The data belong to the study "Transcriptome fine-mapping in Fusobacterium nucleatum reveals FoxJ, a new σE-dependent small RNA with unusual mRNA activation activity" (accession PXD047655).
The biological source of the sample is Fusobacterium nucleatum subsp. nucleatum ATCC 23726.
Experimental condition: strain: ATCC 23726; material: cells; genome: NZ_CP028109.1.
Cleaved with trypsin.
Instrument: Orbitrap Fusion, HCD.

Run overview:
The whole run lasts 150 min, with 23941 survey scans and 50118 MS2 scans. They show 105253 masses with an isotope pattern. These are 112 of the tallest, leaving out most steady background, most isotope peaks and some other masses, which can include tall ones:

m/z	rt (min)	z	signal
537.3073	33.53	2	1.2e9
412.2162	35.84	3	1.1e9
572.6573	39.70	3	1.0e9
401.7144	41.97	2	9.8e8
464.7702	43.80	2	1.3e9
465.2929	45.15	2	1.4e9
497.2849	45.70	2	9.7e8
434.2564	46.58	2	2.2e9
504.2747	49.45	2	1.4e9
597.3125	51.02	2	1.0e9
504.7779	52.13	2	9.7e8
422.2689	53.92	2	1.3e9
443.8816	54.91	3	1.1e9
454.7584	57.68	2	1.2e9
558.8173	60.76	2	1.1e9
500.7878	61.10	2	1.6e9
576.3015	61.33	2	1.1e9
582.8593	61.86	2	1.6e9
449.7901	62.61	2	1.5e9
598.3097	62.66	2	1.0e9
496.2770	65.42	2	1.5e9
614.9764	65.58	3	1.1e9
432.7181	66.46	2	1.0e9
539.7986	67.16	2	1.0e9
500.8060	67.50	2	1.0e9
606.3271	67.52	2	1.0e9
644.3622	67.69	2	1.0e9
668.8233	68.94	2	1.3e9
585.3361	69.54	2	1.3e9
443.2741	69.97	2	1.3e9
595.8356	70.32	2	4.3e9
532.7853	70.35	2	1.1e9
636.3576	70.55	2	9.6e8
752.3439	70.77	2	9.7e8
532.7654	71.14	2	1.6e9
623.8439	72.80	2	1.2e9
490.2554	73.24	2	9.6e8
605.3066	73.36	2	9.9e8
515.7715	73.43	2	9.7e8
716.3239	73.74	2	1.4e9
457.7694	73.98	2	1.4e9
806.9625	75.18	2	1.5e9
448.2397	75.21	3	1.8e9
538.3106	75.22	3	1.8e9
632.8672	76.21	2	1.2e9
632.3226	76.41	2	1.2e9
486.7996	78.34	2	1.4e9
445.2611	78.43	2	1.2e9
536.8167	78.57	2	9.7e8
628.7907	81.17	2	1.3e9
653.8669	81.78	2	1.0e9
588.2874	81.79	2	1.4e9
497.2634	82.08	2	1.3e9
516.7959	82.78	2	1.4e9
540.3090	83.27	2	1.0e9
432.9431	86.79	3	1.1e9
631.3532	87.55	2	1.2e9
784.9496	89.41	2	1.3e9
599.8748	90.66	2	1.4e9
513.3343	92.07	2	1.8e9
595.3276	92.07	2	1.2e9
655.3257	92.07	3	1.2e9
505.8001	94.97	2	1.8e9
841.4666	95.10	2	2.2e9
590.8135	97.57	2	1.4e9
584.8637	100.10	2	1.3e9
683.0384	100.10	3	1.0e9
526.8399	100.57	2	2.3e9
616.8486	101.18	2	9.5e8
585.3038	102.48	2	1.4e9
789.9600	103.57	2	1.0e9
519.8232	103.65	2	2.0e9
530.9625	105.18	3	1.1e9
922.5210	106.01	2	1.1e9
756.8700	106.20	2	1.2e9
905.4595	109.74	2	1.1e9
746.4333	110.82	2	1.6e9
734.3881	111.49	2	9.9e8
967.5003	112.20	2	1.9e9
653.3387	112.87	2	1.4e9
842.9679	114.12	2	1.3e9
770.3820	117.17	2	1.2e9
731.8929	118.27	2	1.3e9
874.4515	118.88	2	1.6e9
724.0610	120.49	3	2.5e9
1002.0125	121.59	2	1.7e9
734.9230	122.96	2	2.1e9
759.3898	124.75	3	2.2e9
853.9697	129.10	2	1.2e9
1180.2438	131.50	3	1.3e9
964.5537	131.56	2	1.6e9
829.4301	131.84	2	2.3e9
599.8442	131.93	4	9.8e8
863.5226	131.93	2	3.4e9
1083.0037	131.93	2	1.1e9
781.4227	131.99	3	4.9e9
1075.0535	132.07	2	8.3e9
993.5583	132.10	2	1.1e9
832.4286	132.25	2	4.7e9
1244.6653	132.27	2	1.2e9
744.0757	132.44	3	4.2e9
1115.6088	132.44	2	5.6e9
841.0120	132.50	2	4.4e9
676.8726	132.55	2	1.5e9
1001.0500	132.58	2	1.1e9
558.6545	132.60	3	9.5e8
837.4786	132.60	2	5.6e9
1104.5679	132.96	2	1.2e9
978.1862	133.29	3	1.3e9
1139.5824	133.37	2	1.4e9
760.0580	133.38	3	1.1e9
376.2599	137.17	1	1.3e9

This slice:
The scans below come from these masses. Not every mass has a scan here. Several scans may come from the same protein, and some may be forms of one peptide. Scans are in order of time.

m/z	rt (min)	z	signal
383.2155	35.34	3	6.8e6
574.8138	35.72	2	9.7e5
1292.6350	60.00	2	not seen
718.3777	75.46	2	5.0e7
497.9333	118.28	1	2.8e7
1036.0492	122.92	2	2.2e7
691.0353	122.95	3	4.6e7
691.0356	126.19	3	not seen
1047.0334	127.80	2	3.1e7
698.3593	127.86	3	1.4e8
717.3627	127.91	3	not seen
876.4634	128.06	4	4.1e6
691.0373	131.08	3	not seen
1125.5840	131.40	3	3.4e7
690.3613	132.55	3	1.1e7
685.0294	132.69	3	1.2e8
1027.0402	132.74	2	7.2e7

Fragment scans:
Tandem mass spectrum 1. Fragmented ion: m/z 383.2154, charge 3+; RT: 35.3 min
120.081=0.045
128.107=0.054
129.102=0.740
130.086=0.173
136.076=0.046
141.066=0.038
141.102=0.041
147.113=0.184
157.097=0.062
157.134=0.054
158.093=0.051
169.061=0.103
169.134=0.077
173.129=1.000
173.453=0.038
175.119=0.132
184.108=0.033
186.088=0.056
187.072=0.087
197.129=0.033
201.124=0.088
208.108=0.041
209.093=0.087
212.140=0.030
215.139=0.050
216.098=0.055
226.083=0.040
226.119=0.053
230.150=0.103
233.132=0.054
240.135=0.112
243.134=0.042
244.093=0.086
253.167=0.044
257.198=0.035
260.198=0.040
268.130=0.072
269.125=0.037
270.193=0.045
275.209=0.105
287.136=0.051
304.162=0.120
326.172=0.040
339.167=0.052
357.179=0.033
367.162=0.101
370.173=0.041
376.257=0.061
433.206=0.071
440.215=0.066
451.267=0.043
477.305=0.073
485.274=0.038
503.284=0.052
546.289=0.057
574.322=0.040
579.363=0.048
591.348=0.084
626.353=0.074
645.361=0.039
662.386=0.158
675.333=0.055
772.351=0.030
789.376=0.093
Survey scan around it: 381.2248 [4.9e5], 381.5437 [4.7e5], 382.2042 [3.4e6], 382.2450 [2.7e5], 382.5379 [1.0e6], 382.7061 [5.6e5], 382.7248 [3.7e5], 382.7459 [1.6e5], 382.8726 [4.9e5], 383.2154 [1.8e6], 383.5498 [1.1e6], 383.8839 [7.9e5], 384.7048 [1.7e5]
First choice: SLEGVANTTKK
Match probability: 0.99
Also possible: none found
Matched peaks:
| m/z | ion |
|---|---|
| 147.113 | y1 |
| 275.209 | y2 |
| 376.257 | y3 |
| 477.305 | y4 |
| 591.348 | y5 |
| 662.386 | y6 |
| 201.124 | b2 |
| 129.102 | y1-H2O |
| 130.086 | y1-NH3 |
| 257.198 | y2-H2O |
| 230.150 | y4-H2O 2+ |
| 574.322 | y5-NH3 |
| 645.361 | y6-NH3 |
| 173.129 | a2 |
| 269.125 | internal ANT-H2O |
| 287.136 | internal ANT |
| 357.179 | internal EGVA |

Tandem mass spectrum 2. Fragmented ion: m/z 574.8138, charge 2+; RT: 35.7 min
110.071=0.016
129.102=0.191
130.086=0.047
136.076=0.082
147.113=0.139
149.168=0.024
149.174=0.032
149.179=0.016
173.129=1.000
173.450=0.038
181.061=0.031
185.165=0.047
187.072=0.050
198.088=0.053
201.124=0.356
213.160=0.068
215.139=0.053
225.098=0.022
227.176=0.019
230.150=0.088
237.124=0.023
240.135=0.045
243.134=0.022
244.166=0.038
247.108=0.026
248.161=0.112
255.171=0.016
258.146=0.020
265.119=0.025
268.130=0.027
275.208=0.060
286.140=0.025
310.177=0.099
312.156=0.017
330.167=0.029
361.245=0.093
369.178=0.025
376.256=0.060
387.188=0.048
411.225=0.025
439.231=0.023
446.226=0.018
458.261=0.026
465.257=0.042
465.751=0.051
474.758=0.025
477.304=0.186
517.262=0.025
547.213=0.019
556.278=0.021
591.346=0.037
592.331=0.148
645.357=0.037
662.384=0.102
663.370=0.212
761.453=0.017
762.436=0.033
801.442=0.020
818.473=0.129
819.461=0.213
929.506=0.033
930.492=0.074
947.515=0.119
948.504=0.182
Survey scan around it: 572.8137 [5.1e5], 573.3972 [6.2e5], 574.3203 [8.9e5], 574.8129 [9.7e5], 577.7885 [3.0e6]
Relative to scan 1, this peptide measures about 0.99 Da heavier. Recurring here: scan 1's b2, y1, y2, y3 and y4. Moved by the same mass: that scan's y5 to 592.331, y6 to 663.370.
First choice: SLEGVAN[+0.9840]TTKK
Match probability: 0.98
Also possible: none found
Matched peaks:
| m/z | ion |
|---|---|
| 147.113 | y1 |
| 275.208 | y2 |
| 376.256 | y3 |
| 477.304 | y4 |
| 592.331 | y5 |
| 663.370 | y6 |
| 762.436 | y7 |
| 819.461 | y8 |
| 948.504 | y9 |
| 474.758 | y9 2+ |
| 201.124 | b2 |
| 330.167 | b3 |
| 387.188 | b4 |
| 129.102 | y1-H2O |
| 130.086 | y1-NH3 |
| 645.357 | y6-H2O |
| 801.442 | y8-H2O |
| 930.492 | y9-H2O |
| 465.751 | y9-H2O 2+ |
| 312.156 | b3-H2O |
| 369.178 | b4-H2O |
| 173.129 | a2 |
| 187.072 | internal EG |
| 215.139 | internal LE-CO |
| 230.150 | internal TK |
| 243.134 | internal LE |
| 268.130 | internal EGV-H2O |
| 286.140 | internal EGV |
| 446.226 | internal N[+0.9840]TTK |

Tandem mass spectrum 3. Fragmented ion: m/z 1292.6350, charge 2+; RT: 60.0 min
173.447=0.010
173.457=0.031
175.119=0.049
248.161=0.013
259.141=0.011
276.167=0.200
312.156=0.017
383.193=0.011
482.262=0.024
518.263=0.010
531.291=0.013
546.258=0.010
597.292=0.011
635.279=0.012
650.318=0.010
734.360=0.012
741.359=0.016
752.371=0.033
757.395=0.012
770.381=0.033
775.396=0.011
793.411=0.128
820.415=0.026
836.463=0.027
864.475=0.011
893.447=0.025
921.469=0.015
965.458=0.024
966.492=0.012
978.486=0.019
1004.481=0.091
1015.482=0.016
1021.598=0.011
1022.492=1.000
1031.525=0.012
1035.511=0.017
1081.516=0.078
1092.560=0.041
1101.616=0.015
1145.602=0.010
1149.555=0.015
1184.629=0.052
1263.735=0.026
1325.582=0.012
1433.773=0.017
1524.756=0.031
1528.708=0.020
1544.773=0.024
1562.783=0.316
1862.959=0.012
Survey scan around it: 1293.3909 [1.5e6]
First choice: unassigned

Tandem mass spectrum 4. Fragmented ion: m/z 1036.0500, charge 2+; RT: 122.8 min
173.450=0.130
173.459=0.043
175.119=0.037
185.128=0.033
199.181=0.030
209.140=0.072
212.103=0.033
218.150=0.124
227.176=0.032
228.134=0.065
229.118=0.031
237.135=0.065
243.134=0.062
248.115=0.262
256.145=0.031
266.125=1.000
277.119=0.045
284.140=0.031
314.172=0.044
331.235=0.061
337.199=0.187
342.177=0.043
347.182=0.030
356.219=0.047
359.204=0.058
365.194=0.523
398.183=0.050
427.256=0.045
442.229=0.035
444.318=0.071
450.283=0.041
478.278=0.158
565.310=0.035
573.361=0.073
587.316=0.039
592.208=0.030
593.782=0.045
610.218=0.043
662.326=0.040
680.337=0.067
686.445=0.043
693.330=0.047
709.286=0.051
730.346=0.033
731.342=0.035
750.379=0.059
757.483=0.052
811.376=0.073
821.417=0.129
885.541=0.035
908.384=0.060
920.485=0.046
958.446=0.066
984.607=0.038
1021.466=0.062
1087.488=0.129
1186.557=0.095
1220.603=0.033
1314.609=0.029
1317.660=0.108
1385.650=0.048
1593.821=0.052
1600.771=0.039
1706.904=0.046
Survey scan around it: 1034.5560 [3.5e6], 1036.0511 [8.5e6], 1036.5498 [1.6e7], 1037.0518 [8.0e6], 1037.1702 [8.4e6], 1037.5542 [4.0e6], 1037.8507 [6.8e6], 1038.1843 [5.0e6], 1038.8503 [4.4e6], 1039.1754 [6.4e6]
First choice: GAHVISDMFEVQAIELIAK
Match probability: 0.99
Also possible: none found
Matched peaks:
| m/z | ion |
|---|---|
| 218.150 | y2 |
| 331.235 | y3 |
| 444.318 | y4 |
| 573.361 | y5 |
| 686.445 | y6 |
| 757.483 | y7 |
| 885.541 | y8 |
| 984.607 | y9 |
| 1593.821 | y14 |
| 1706.904 | y15 |
| 266.125 | b3 |
| 365.194 | b4 |
| 478.278 | b5 |
| 565.310 | b6 |
| 680.337 | b7 |
| 811.376 | b8 |
| 958.446 | b9 |
| 1087.488 | b10 |
| 1186.557 | b11 |
| 593.782 | b11 2+ |
| 1314.609 | b12 |
| 1385.650 | b13 |
| 693.330 | b13 2+ |
| 248.115 | b3-H2O |
| 347.182 | b4-H2O |
| 662.326 | b7-H2O |
| 337.199 | a4 |
| 450.283 | a5 |
| 185.128 | internal AI |
| 199.181 | internal LI-CO |
| 209.140 | internal HV-CO |
| 227.176 | internal LI |
| 228.134 | internal VQ |
| 229.118 | internal EV |
| 237.135 | internal HV |
| 243.134 | internal IE |
| 277.119 | internal FE |
| 314.172 | internal AIE |
| 356.219 | internal IEL |
| 427.256 | internal AIEL |
| 442.229 | internal QAIE |

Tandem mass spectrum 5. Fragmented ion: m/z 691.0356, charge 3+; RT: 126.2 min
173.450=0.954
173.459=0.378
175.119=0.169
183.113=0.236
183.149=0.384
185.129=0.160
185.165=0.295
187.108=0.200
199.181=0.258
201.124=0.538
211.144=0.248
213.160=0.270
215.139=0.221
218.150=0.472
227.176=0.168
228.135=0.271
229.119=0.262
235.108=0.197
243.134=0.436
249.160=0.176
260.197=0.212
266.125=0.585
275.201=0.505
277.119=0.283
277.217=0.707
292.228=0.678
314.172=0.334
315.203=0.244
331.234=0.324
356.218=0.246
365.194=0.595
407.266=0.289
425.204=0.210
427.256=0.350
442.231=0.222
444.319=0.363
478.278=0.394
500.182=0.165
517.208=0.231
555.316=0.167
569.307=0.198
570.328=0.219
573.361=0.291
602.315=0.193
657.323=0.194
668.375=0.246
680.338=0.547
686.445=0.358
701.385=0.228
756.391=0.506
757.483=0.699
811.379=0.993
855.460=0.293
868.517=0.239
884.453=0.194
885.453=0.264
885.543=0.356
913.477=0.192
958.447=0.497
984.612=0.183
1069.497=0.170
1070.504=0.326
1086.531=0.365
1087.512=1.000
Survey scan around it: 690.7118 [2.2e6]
Same neutral mass as scan 4, in a different charge state, but 3 min later. Recurring here: that scan's y2, y3, y4, y5, y6, y7, y8 and y9.
First choice: GAHVISDMFEVQAIELIAK
Match probability: 0.99
Also possible: none found
Matched peaks:
| m/z | ion |
|---|---|
| 218.150 | y2 |
| 331.234 | y3 |
| 444.319 | y4 |
| 573.361 | y5 |
| 686.445 | y6 |
| 757.483 | y7 |
| 885.543 | y8 |
| 984.612 | y9 |
| 266.125 | b3 |
| 365.194 | b4 |
| 478.278 | b5 |
| 680.338 | b7 |
| 811.379 | b8 |
| 958.447 | b9 |
| 201.124 | y2-NH3 |
| 868.517 | y8-NH3 |
| 314.172 | internal AIE |
| 356.218 | internal IEL |
| 427.256 | internal AIEL |
| 442.231 | internal QAIE |

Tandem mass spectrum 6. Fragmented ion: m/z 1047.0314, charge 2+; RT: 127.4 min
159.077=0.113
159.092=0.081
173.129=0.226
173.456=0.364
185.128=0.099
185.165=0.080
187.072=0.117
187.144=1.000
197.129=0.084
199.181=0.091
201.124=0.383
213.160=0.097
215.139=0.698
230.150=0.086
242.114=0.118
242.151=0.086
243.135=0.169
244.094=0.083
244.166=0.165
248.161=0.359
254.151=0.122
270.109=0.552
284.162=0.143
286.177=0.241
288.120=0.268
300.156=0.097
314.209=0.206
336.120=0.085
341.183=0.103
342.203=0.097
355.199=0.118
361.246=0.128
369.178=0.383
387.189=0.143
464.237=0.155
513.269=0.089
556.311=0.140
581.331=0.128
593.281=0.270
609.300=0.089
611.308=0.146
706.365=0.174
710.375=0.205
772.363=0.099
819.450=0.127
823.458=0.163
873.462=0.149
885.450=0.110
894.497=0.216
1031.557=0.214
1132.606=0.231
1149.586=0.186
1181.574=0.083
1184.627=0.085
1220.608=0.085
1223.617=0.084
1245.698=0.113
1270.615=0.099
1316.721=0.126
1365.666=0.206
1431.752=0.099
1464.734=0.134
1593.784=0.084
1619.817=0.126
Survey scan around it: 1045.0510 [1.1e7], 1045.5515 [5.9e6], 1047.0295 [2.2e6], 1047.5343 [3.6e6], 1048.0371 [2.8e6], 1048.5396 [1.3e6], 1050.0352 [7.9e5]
First choice: TIASTGMDALTHAIEGYITK
Match probability: 0.99
Also possible: none found
Matched peaks:
| m/z | ion |
|---|---|
| 248.161 | y2 |
| 361.246 | y3 |
| 581.331 | y5 |
| 710.375 | y6 |
| 823.458 | y7 |
| 894.497 | y8 |
| 1031.557 | y9 |
| 1132.606 | y10 |
| 1245.698 | y11 |
| 1316.721 | y12 |
| 1431.752 | y13 |
| 1619.817 | y15 |
| 215.139 | b2 |
| 286.177 | b3 |
| 1270.615 | b13 |
| 230.150 | y2-H2O |
| 197.129 | b2-H2O |
| 355.199 | b4-H2O |
| 513.269 | b6-H2O |
| 1181.574 | b12-H2O |
| 187.144 | a2 |
| 159.077 | internal AS |
| 185.128 | internal IA |
| 187.072 | internal DA |
| 243.135 | internal IE |
| 300.156 | internal DAL |

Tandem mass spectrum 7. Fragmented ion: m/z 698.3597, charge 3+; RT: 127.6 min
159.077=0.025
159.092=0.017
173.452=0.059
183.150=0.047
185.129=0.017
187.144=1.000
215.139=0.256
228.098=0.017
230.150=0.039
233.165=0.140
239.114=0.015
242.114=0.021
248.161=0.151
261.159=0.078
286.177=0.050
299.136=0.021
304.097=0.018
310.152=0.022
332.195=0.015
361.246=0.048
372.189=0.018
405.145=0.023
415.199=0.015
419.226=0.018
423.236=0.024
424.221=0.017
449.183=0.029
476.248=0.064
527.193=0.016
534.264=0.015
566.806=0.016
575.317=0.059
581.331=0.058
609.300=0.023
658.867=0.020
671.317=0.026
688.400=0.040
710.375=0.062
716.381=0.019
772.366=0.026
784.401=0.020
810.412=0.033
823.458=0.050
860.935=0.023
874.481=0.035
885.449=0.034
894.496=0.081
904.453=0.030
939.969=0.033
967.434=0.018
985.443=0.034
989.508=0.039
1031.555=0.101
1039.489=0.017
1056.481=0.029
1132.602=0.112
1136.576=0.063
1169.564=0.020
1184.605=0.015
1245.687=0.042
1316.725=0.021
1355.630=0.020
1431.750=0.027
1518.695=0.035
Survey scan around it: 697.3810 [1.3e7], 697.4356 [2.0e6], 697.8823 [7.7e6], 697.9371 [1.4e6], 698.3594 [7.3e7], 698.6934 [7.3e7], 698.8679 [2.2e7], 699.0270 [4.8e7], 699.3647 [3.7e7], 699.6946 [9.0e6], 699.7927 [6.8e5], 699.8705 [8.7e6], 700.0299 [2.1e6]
Same neutral mass as scan 6, in a different charge state and at about the same time. Shared peaks include that scan's y6, y7, y8, y9, y10, y11, y12 and y13.
First choice: TIASTGMDALTHAIEGYITK
Match probability: 0.99
Also possible: none found
Matched peaks:
| m/z | ion |
|---|---|
| 248.161 | y2 |
| 361.246 | y3 |
| 581.331 | y5 |
| 710.375 | y6 |
| 823.458 | y7 |
| 894.496 | y8 |
| 1031.555 | y9 |
| 1132.602 | y10 |
| 566.806 | y10 2+ |
| 1245.687 | y11 |
| 1316.725 | y12 |
| 658.867 | y12 2+ |
| 1431.750 | y13 |
| 716.381 | y13 2+ |
| 810.412 | y15 2+ |
| 860.935 | y16 2+ |
| 904.453 | y17 2+ |
| 939.969 | y18 2+ |
| 215.139 | b2 |
| 286.177 | b3 |
| 230.150 | y2-H2O |
| 187.144 | a2 |
| 159.077 | internal AS |
| 185.129 | internal IA |
| 239.114 | internal TH |
| 304.097 | internal GMD |
| 310.152 | internal THA |
| 405.145 | internal TGMD |
| 423.236 | internal ALTH |

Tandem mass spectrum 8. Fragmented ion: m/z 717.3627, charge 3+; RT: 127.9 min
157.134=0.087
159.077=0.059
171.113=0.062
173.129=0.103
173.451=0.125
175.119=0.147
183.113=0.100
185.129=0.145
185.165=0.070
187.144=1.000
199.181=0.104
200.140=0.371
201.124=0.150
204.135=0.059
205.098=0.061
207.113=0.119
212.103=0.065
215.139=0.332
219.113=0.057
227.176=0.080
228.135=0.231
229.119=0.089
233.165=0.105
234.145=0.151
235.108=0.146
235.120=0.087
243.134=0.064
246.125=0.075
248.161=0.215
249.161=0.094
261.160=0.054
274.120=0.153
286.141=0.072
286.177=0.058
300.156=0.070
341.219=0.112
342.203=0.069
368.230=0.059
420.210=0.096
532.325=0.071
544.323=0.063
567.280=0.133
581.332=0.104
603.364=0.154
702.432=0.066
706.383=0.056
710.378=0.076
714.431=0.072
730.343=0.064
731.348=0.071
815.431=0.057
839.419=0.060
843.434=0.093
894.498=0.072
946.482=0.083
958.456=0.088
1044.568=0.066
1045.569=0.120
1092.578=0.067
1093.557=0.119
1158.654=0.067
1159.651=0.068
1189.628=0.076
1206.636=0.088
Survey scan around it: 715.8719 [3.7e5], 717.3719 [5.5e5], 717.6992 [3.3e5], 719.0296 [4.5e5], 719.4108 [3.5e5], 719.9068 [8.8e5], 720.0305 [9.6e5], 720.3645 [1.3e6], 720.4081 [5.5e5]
First choice: TIASTGMDALTH[+57.0215]AIEGYITK
Match probability: 0.40
Also possible: none found
Matched peaks:
| m/z | ion |
|---|---|
| 248.161 | y2 |
| 581.332 | y5 |
| 710.378 | y6 |
| 894.498 | y8 |
| 1189.628 | y10 |
| 215.139 | b2 |
| 286.177 | b3 |
| 187.144 | a2 |
| 300.156 | internal DAL |

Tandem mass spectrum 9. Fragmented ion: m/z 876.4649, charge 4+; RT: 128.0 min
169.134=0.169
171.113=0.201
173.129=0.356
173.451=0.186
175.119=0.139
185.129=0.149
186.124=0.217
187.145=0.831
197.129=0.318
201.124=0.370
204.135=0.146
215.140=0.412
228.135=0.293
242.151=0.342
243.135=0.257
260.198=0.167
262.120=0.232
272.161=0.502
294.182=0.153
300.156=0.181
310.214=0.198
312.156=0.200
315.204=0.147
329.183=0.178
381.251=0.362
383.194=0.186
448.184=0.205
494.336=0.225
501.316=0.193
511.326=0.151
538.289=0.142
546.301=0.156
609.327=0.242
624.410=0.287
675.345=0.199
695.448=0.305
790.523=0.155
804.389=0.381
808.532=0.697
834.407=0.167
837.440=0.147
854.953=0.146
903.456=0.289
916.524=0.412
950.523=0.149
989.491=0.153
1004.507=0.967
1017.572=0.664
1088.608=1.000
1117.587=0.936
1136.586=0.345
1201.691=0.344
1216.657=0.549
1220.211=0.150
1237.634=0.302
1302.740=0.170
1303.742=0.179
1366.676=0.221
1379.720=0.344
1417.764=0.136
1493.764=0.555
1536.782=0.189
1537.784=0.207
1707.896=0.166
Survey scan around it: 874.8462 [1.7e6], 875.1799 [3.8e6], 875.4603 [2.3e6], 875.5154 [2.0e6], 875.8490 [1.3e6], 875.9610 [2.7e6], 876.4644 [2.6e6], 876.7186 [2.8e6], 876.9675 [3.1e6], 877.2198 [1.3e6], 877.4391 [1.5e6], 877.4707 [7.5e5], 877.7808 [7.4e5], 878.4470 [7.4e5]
First choice: KSVPVIALPTTC[+57.0215]GTAAEVTINYVITVEEENRK
Match probability: 0.90
Also possible: none found
Matched peaks:
| m/z | ion |
|---|---|
| 546.301 | y4 |
| 675.345 | y5 |
| 804.389 | y6 |
| 903.456 | y7 |
| 1004.507 | y8 |
| 1117.587 | y9 |
| 1216.657 | y10 |
| 1379.720 | y11 |
| 1493.764 | y12 |
| 1707.896 | y14 |
| 315.204 | b3 |
| 511.326 | b5 |
| 624.410 | b6 |
| 695.448 | b7 |
| 808.532 | b8 |
| 1537.784 | y28-NH3 2+ |
| 790.523 | b8-H2O |
| 300.156 | internal PTT |
| 310.214 | internal PVI |
| 329.183 | internal TIN |
| 381.251 | internal PVIA |
| 494.336 | internal PVIAL |

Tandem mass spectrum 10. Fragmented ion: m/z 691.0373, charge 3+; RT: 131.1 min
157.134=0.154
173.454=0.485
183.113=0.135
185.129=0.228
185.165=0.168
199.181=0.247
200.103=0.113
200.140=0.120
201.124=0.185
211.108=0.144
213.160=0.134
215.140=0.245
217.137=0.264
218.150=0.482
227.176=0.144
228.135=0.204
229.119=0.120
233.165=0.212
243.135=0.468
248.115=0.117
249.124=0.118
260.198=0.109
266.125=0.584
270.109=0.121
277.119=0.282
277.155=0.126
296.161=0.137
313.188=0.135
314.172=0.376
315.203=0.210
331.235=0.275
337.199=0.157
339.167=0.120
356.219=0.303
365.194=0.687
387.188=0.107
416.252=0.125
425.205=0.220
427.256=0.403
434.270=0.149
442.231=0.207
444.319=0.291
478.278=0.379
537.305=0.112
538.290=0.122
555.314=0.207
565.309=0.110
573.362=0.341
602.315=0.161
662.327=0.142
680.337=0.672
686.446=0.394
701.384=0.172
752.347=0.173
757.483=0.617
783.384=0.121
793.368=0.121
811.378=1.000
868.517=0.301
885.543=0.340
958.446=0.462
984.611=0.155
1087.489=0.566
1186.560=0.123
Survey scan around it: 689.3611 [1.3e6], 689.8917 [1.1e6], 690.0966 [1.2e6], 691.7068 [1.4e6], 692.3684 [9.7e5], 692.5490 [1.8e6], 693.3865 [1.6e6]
The same neutral mass as scan 4, at another charge, but 8 min later. The peaks in common include that scan's y2, y3, y4, y5, y6, y7, y8 and y9.
First choice: GAHVISDMFEVQAIELIAK
Match probability: 0.99
Also possible: none found
Matched peaks:
| m/z | ion |
|---|---|
| 218.150 | y2 |
| 331.235 | y3 |
| 444.319 | y4 |
| 573.362 | y5 |
| 686.446 | y6 |
| 757.483 | y7 |
| 885.543 | y8 |
| 984.611 | y9 |
| 266.125 | b3 |
| 365.194 | b4 |
| 478.278 | b5 |
| 565.309 | b6 |
| 680.337 | b7 |
| 811.378 | b8 |
| 958.446 | b9 |
| 1087.489 | b10 |
| 1186.560 | b11 |
| 200.140 | y2-H2O |
| 201.124 | y2-NH3 |
| 868.517 | y8-NH3 |
| 434.270 | y8-H2O 2+ |
| 248.115 | b3-H2O |
| 662.327 | b7-H2O |
| 793.368 | b8-H2O |
| 337.199 | a4 |
| 783.384 | a8 |
| 157.134 | internal AI-CO |
| 185.129 | internal AI |
| 185.165 | internal VI-CO |
| 199.181 | internal LI-CO |
| 200.103 | internal QA |
| 211.108 | internal EV-H2O |
| 213.160 | internal VI |
| 215.140 | internal IE-CO |
| 227.176 | internal LI |
| 228.135 | internal VQ |
| 229.119 | internal EV |
| 243.135 | internal IE |
| 249.124 | internal FE-CO |
| 277.119 | internal FE |
| 296.161 | internal AIE-H2O |
| 313.188 | internal QAI |
| 314.172 | internal AIE |
| 356.219 | internal IEL |
| 427.256 | internal AIEL |
| 442.231 | internal QAIE |

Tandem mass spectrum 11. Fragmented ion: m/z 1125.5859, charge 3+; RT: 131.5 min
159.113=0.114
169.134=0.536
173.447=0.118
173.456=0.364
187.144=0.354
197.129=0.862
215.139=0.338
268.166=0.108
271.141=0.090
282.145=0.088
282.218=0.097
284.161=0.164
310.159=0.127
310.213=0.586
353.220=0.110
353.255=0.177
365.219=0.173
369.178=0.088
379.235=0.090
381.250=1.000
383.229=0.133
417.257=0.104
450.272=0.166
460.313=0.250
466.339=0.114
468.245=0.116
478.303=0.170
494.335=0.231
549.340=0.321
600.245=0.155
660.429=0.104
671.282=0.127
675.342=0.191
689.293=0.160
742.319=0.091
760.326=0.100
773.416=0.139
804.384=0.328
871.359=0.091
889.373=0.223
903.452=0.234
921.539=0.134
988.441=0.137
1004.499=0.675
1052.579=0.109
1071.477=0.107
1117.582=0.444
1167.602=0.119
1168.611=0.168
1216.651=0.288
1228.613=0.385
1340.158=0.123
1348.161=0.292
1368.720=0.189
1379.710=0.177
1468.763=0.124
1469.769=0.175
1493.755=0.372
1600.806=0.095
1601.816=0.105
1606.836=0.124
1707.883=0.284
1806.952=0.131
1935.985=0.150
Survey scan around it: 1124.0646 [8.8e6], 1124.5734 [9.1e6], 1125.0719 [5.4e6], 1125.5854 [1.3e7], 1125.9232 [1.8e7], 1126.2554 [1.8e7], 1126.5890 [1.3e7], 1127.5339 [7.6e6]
Relative to scan 9, this peptide measures about 128.09 Da lighter. The peaks in common include scan 9's y6, y7, y8, y9, y10, y11, y12 and y14. Shifted by that mass: that scan's b5 to 383.229 (b4 here).
First choice: SVPVIALPTTC[+57.0215]GTAAEVTINYVITVEEENRK
Match probability: 0.99
Also possible: none found
Matched peaks:
| m/z | ion |
|---|---|
| 417.257 | y3 |
| 675.342 | y5 |
| 804.384 | y6 |
| 903.452 | y7 |
| 1004.499 | y8 |
| 1117.582 | y9 |
| 1216.651 | y10 |
| 1379.710 | y11 |
| 1493.755 | y12 |
| 1606.836 | y13 |
| 1707.883 | y14 |
| 1806.952 | y15 |
| 1935.985 | y16 |
| 1348.161 | y24 2+ |
| 284.161 | b3 |
| 383.229 | b4 |
| 1368.720 | b14 |
| 365.219 | b4-H2O |
| 478.303 | b5-H2O |
| 549.340 | b6-H2O |
| 159.113 | a2 |
| 310.213 | internal PVI |
| 381.250 | internal PVIA |
| 494.335 | internal PVIAL |

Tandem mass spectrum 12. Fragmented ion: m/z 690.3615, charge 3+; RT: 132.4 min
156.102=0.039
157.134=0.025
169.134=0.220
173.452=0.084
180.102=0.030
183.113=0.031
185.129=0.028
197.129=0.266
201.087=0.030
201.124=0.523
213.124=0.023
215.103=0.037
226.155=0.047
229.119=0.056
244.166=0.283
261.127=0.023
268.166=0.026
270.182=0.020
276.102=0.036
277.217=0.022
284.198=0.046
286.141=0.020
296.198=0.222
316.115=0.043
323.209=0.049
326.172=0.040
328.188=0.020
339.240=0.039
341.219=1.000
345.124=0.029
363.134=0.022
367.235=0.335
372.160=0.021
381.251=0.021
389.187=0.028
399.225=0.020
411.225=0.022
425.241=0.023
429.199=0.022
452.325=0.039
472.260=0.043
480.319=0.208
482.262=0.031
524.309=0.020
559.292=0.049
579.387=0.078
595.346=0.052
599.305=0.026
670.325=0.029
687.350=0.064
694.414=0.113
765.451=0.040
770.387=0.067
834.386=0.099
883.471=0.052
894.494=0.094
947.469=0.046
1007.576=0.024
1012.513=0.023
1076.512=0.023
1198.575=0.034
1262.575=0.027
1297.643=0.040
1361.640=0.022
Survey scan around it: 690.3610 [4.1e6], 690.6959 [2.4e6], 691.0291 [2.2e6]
First choice: DIPVVAIVDAELM[+15.9949]QSMPPK
Match probability: 0.99
Also possible: none found
Matched peaks:
| m/z | ion |
|---|---|
| 244.166 | y2 |
| 341.219 | y3 |
| 472.260 | y4 |
| 559.292 | y5 |
| 687.350 | y6 |
| 834.386 | y7 |
| 947.469 | y8 |
| 1076.512 | y9 |
| 1262.575 | y11 |
| 1361.640 | y12 |
| 229.119 | b2 |
| 326.172 | b3 |
| 425.241 | b4 |
| 524.309 | b5 |
| 595.346 | b6 |
| 226.155 | y2-H2O |
| 323.209 | y3-H2O |
| 670.325 | y6-NH3 |
| 770.387 | y7-CH4SO |
| 883.471 | y8-CH4SO |
| 1012.513 | y9-CH4SO |
| 1198.575 | y11-CH4SO |
| 1297.643 | y12-CH4SO |
| 201.124 | a2 |
| 157.134 | internal AI-CO |
| 169.134 | internal PV-CO |
| 185.129 | internal AI |
| 197.129 | internal PV |
| 201.087 | internal AE |
| 215.103 | internal VD |
| 261.127 | internal LM[+15.9949] |
| 270.182 | internal VVA |
| 276.102 | internal M[+15.9949]Q |
| 284.198 | internal VAI |
| 286.141 | internal VDA |
| 296.198 | internal PVV |
| 316.115 | internal DAE |
| 328.188 | internal IVD |
| 345.124 | internal M[+15.9949]QS-H2O |
| 363.134 | internal M[+15.9949]QS |
| 367.235 | internal PVVA |
| 389.187 | internal LM[+15.9949]Q |
| 399.225 | internal AIVD |
| 429.199 | internal DAEL |
| 480.319 | internal PVVAI |
| 579.387 | internal PVVAIV |

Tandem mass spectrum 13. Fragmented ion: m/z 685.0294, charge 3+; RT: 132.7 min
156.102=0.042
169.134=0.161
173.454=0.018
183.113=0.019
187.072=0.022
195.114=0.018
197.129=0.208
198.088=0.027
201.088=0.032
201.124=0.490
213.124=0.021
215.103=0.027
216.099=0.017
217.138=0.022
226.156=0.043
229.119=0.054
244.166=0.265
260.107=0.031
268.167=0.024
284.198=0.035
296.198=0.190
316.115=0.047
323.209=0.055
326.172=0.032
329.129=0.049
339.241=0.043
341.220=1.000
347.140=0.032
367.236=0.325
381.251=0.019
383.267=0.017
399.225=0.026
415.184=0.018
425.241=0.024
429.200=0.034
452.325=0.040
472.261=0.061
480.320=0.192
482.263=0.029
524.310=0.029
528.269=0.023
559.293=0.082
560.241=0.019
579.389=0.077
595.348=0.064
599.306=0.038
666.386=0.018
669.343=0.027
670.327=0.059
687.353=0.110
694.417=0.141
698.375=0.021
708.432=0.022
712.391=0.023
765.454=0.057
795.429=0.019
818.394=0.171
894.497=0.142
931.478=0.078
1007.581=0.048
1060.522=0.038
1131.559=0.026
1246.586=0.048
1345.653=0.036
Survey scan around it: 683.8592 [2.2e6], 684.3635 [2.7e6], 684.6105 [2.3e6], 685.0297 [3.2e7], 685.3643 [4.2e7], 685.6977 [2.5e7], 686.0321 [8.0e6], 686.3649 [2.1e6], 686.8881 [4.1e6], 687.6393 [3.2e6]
Compared with scan 12, this peptide measures about 16.00 Da lighter. Shared peaks include scan 12's b4, b5, b6, y2, y3, y4, y5 and y6. Moved by the same mass: scan 12's y7 to 818.394, y8 to 931.478, y9 to 1060.522, y11 to 1246.586, y12 to 1345.653.
First choice: DIPVVAIVDAELMQSMPPK
Match probability: 0.99
Also possible: none found
Matched peaks:
| m/z | ion |
|---|---|
| 244.166 | y2 |
| 341.220 | y3 |
| 472.261 | y4 |
| 559.293 | y5 |
| 687.353 | y6 |
| 818.394 | y7 |
| 931.478 | y8 |
| 1060.522 | y9 |
| 1131.559 | y10 |
| 1246.586 | y11 |
| 1345.653 | y12 |
| 229.119 | b2 |
| 326.172 | b3 |
| 425.241 | b4 |
| 524.310 | b5 |
| 595.348 | b6 |
| 708.432 | b7 |
| 226.156 | y2-H2O |
| 323.209 | y3-H2O |
| 669.343 | y6-H2O |
| 670.327 | y6-NH3 |
| 201.124 | a2 |
| 169.134 | internal PV-CO |
| 187.072 | internal DA |
| 195.114 | internal PP |
| 197.129 | internal PV |
| 198.088 | internal QS-H2O |
| 201.088 | internal AE |
| 215.103 | internal VD |
| 216.099 | internal QS |
| 260.107 | internal MQ |
| 284.198 | internal VAI |
| 296.198 | internal PVV |
| 316.115 | internal DAE |
| 329.129 | internal MQS-H2O |
| 347.140 | internal MQS |
| 367.236 | internal PVVA |
| 383.267 | internal VVAI |
| 399.225 | internal AIVD |
| 415.184 | internal VDAE |
| 429.200 | internal DAEL |
| 480.320 | internal PVVAI |
| 579.389 | internal PVVAIV |

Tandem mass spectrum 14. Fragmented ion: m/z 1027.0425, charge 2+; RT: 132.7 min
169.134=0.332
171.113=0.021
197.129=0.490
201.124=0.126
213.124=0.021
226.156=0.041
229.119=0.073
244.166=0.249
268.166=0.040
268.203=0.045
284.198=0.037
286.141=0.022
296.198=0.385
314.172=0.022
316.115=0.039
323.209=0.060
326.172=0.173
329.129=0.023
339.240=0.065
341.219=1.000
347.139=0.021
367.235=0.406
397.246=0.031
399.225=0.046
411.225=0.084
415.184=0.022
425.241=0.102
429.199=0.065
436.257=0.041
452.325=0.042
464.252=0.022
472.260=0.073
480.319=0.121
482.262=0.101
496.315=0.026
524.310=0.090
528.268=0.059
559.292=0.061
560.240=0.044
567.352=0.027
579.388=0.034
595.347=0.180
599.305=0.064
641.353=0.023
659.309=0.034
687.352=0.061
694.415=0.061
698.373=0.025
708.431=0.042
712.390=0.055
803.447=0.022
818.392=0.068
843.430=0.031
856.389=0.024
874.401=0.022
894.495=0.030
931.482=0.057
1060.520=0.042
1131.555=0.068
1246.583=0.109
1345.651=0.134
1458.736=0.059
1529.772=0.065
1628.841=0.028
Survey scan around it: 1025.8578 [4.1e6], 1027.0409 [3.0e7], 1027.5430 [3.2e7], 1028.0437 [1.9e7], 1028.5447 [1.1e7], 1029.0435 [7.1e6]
The same neutral mass as scan 13, in a different charge state and at about the same time. Shared peaks include scan 13's y5, y6, y7, y8, y9, y10, y11 and y12.
First choice: DIPVVAIVDAELMQSMPPK
Match probability: 0.99
Also possible: none found
Matched peaks:
| m/z | ion |
|---|---|
| 244.166 | y2 |
| 341.219 | y3 |
| 472.260 | y4 |
| 559.292 | y5 |
| 687.352 | y6 |
| 818.392 | y7 |
| 931.482 | y8 |
| 1060.520 | y9 |
| 1131.555 | y10 |
| 1246.583 | y11 |
| 1345.651 | y12 |
| 1458.736 | y13 |
| 1529.772 | y14 |
| 1628.841 | y15 |
| 229.119 | b2 |
| 326.172 | b3 |
| 425.241 | b4 |
| 524.310 | b5 |
| 595.347 | b6 |
| 708.431 | b7 |
| 226.156 | y2-H2O |
| 323.209 | y3-H2O |
| 201.124 | a2 |
| 397.246 | a4 |
| 496.315 | a5 |
| 567.352 | a6 |
| 169.134 | internal PV-CO |
| 171.113 | internal VA |
| 197.129 | internal PV |
| 284.198 | internal VAI |
| 286.141 | internal VDA |
| 296.198 | internal PVV |
| 314.172 | internal AEL |
| 316.115 | internal DAE |
| 329.129 | internal MQS-H2O |
| 347.139 | internal MQS |
| 367.235 | internal PVVA |
| 399.225 | internal AIVD |
| 415.184 | internal VDAE |
| 429.199 | internal DAEL |
| 480.319 | internal PVVAI |
| 579.388 | internal PVVAIV |

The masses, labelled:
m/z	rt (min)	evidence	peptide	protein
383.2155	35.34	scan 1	SLEGVANTTKK	Alcohol dehydrogenase, iron-dependent (D5RB58)
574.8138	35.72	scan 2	SLEGVAN[+0.9840]TTKK	Alcohol dehydrogenase, iron-dependent (D5RB58)
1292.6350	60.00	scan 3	no label	-
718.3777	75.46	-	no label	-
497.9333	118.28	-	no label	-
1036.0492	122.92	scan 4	GAHVISDMFEVQAIELIAK	Alcohol dehydrogenase, iron-dependent (D5RB58)
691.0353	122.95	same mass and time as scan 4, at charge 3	GAHVISDMFEVQAIELIAK	Alcohol dehydrogenase, iron-dependent (D5RB58)
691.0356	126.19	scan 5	GAHVISDMFEVQAIELIAK	Alcohol dehydrogenase, iron-dependent (D5RB58)
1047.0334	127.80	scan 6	TIASTGMDALTHAIEGYITK	Alcohol dehydrogenase, iron-dependent (D5RB58)
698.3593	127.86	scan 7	TIASTGMDALTHAIEGYITK	Alcohol dehydrogenase, iron-dependent (D5RB58)
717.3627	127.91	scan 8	TIASTGMDALTH[+57.0215]AIEGYITK (only a guess)	Alcohol dehydrogenase, iron-dependent (D5RB58), if the peptide is right
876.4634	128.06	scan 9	KSVPVIALPTTC[+57.0215]GTAAEVTINYVITVEEENRK	Alcohol dehydrogenase, iron-dependent (D5RB58)
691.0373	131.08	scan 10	GAHVISDMFEVQAIELIAK	Alcohol dehydrogenase, iron-dependent (D5RB58)
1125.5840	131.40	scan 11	SVPVIALPTTC[+57.0215]GTAAEVTINYVITVEEENRK	Alcohol dehydrogenase, iron-dependent (D5RB58)
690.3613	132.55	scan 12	DIPVVAIVDAELM[+15.9949]QSMPPK	Alcohol dehydrogenase, iron-dependent (D5RB58)
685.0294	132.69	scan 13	DIPVVAIVDAELMQSMPPK	Alcohol dehydrogenase, iron-dependent (D5RB58)
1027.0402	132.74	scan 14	DIPVVAIVDAELMQSMPPK	Alcohol dehydrogenase, iron-dependent (D5RB58)

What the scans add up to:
- Scans 1, 2, 4, 5, 6, 7, 9, 10, 11, 12, 13 and 14: 6 peptides of Alcohol dehydrogenase, iron-dependent (HMPREF0397_0443, D5RB58). These scans cover residues 119-160 and 168-225 of its 234 residues. Scan 8 may belong here too.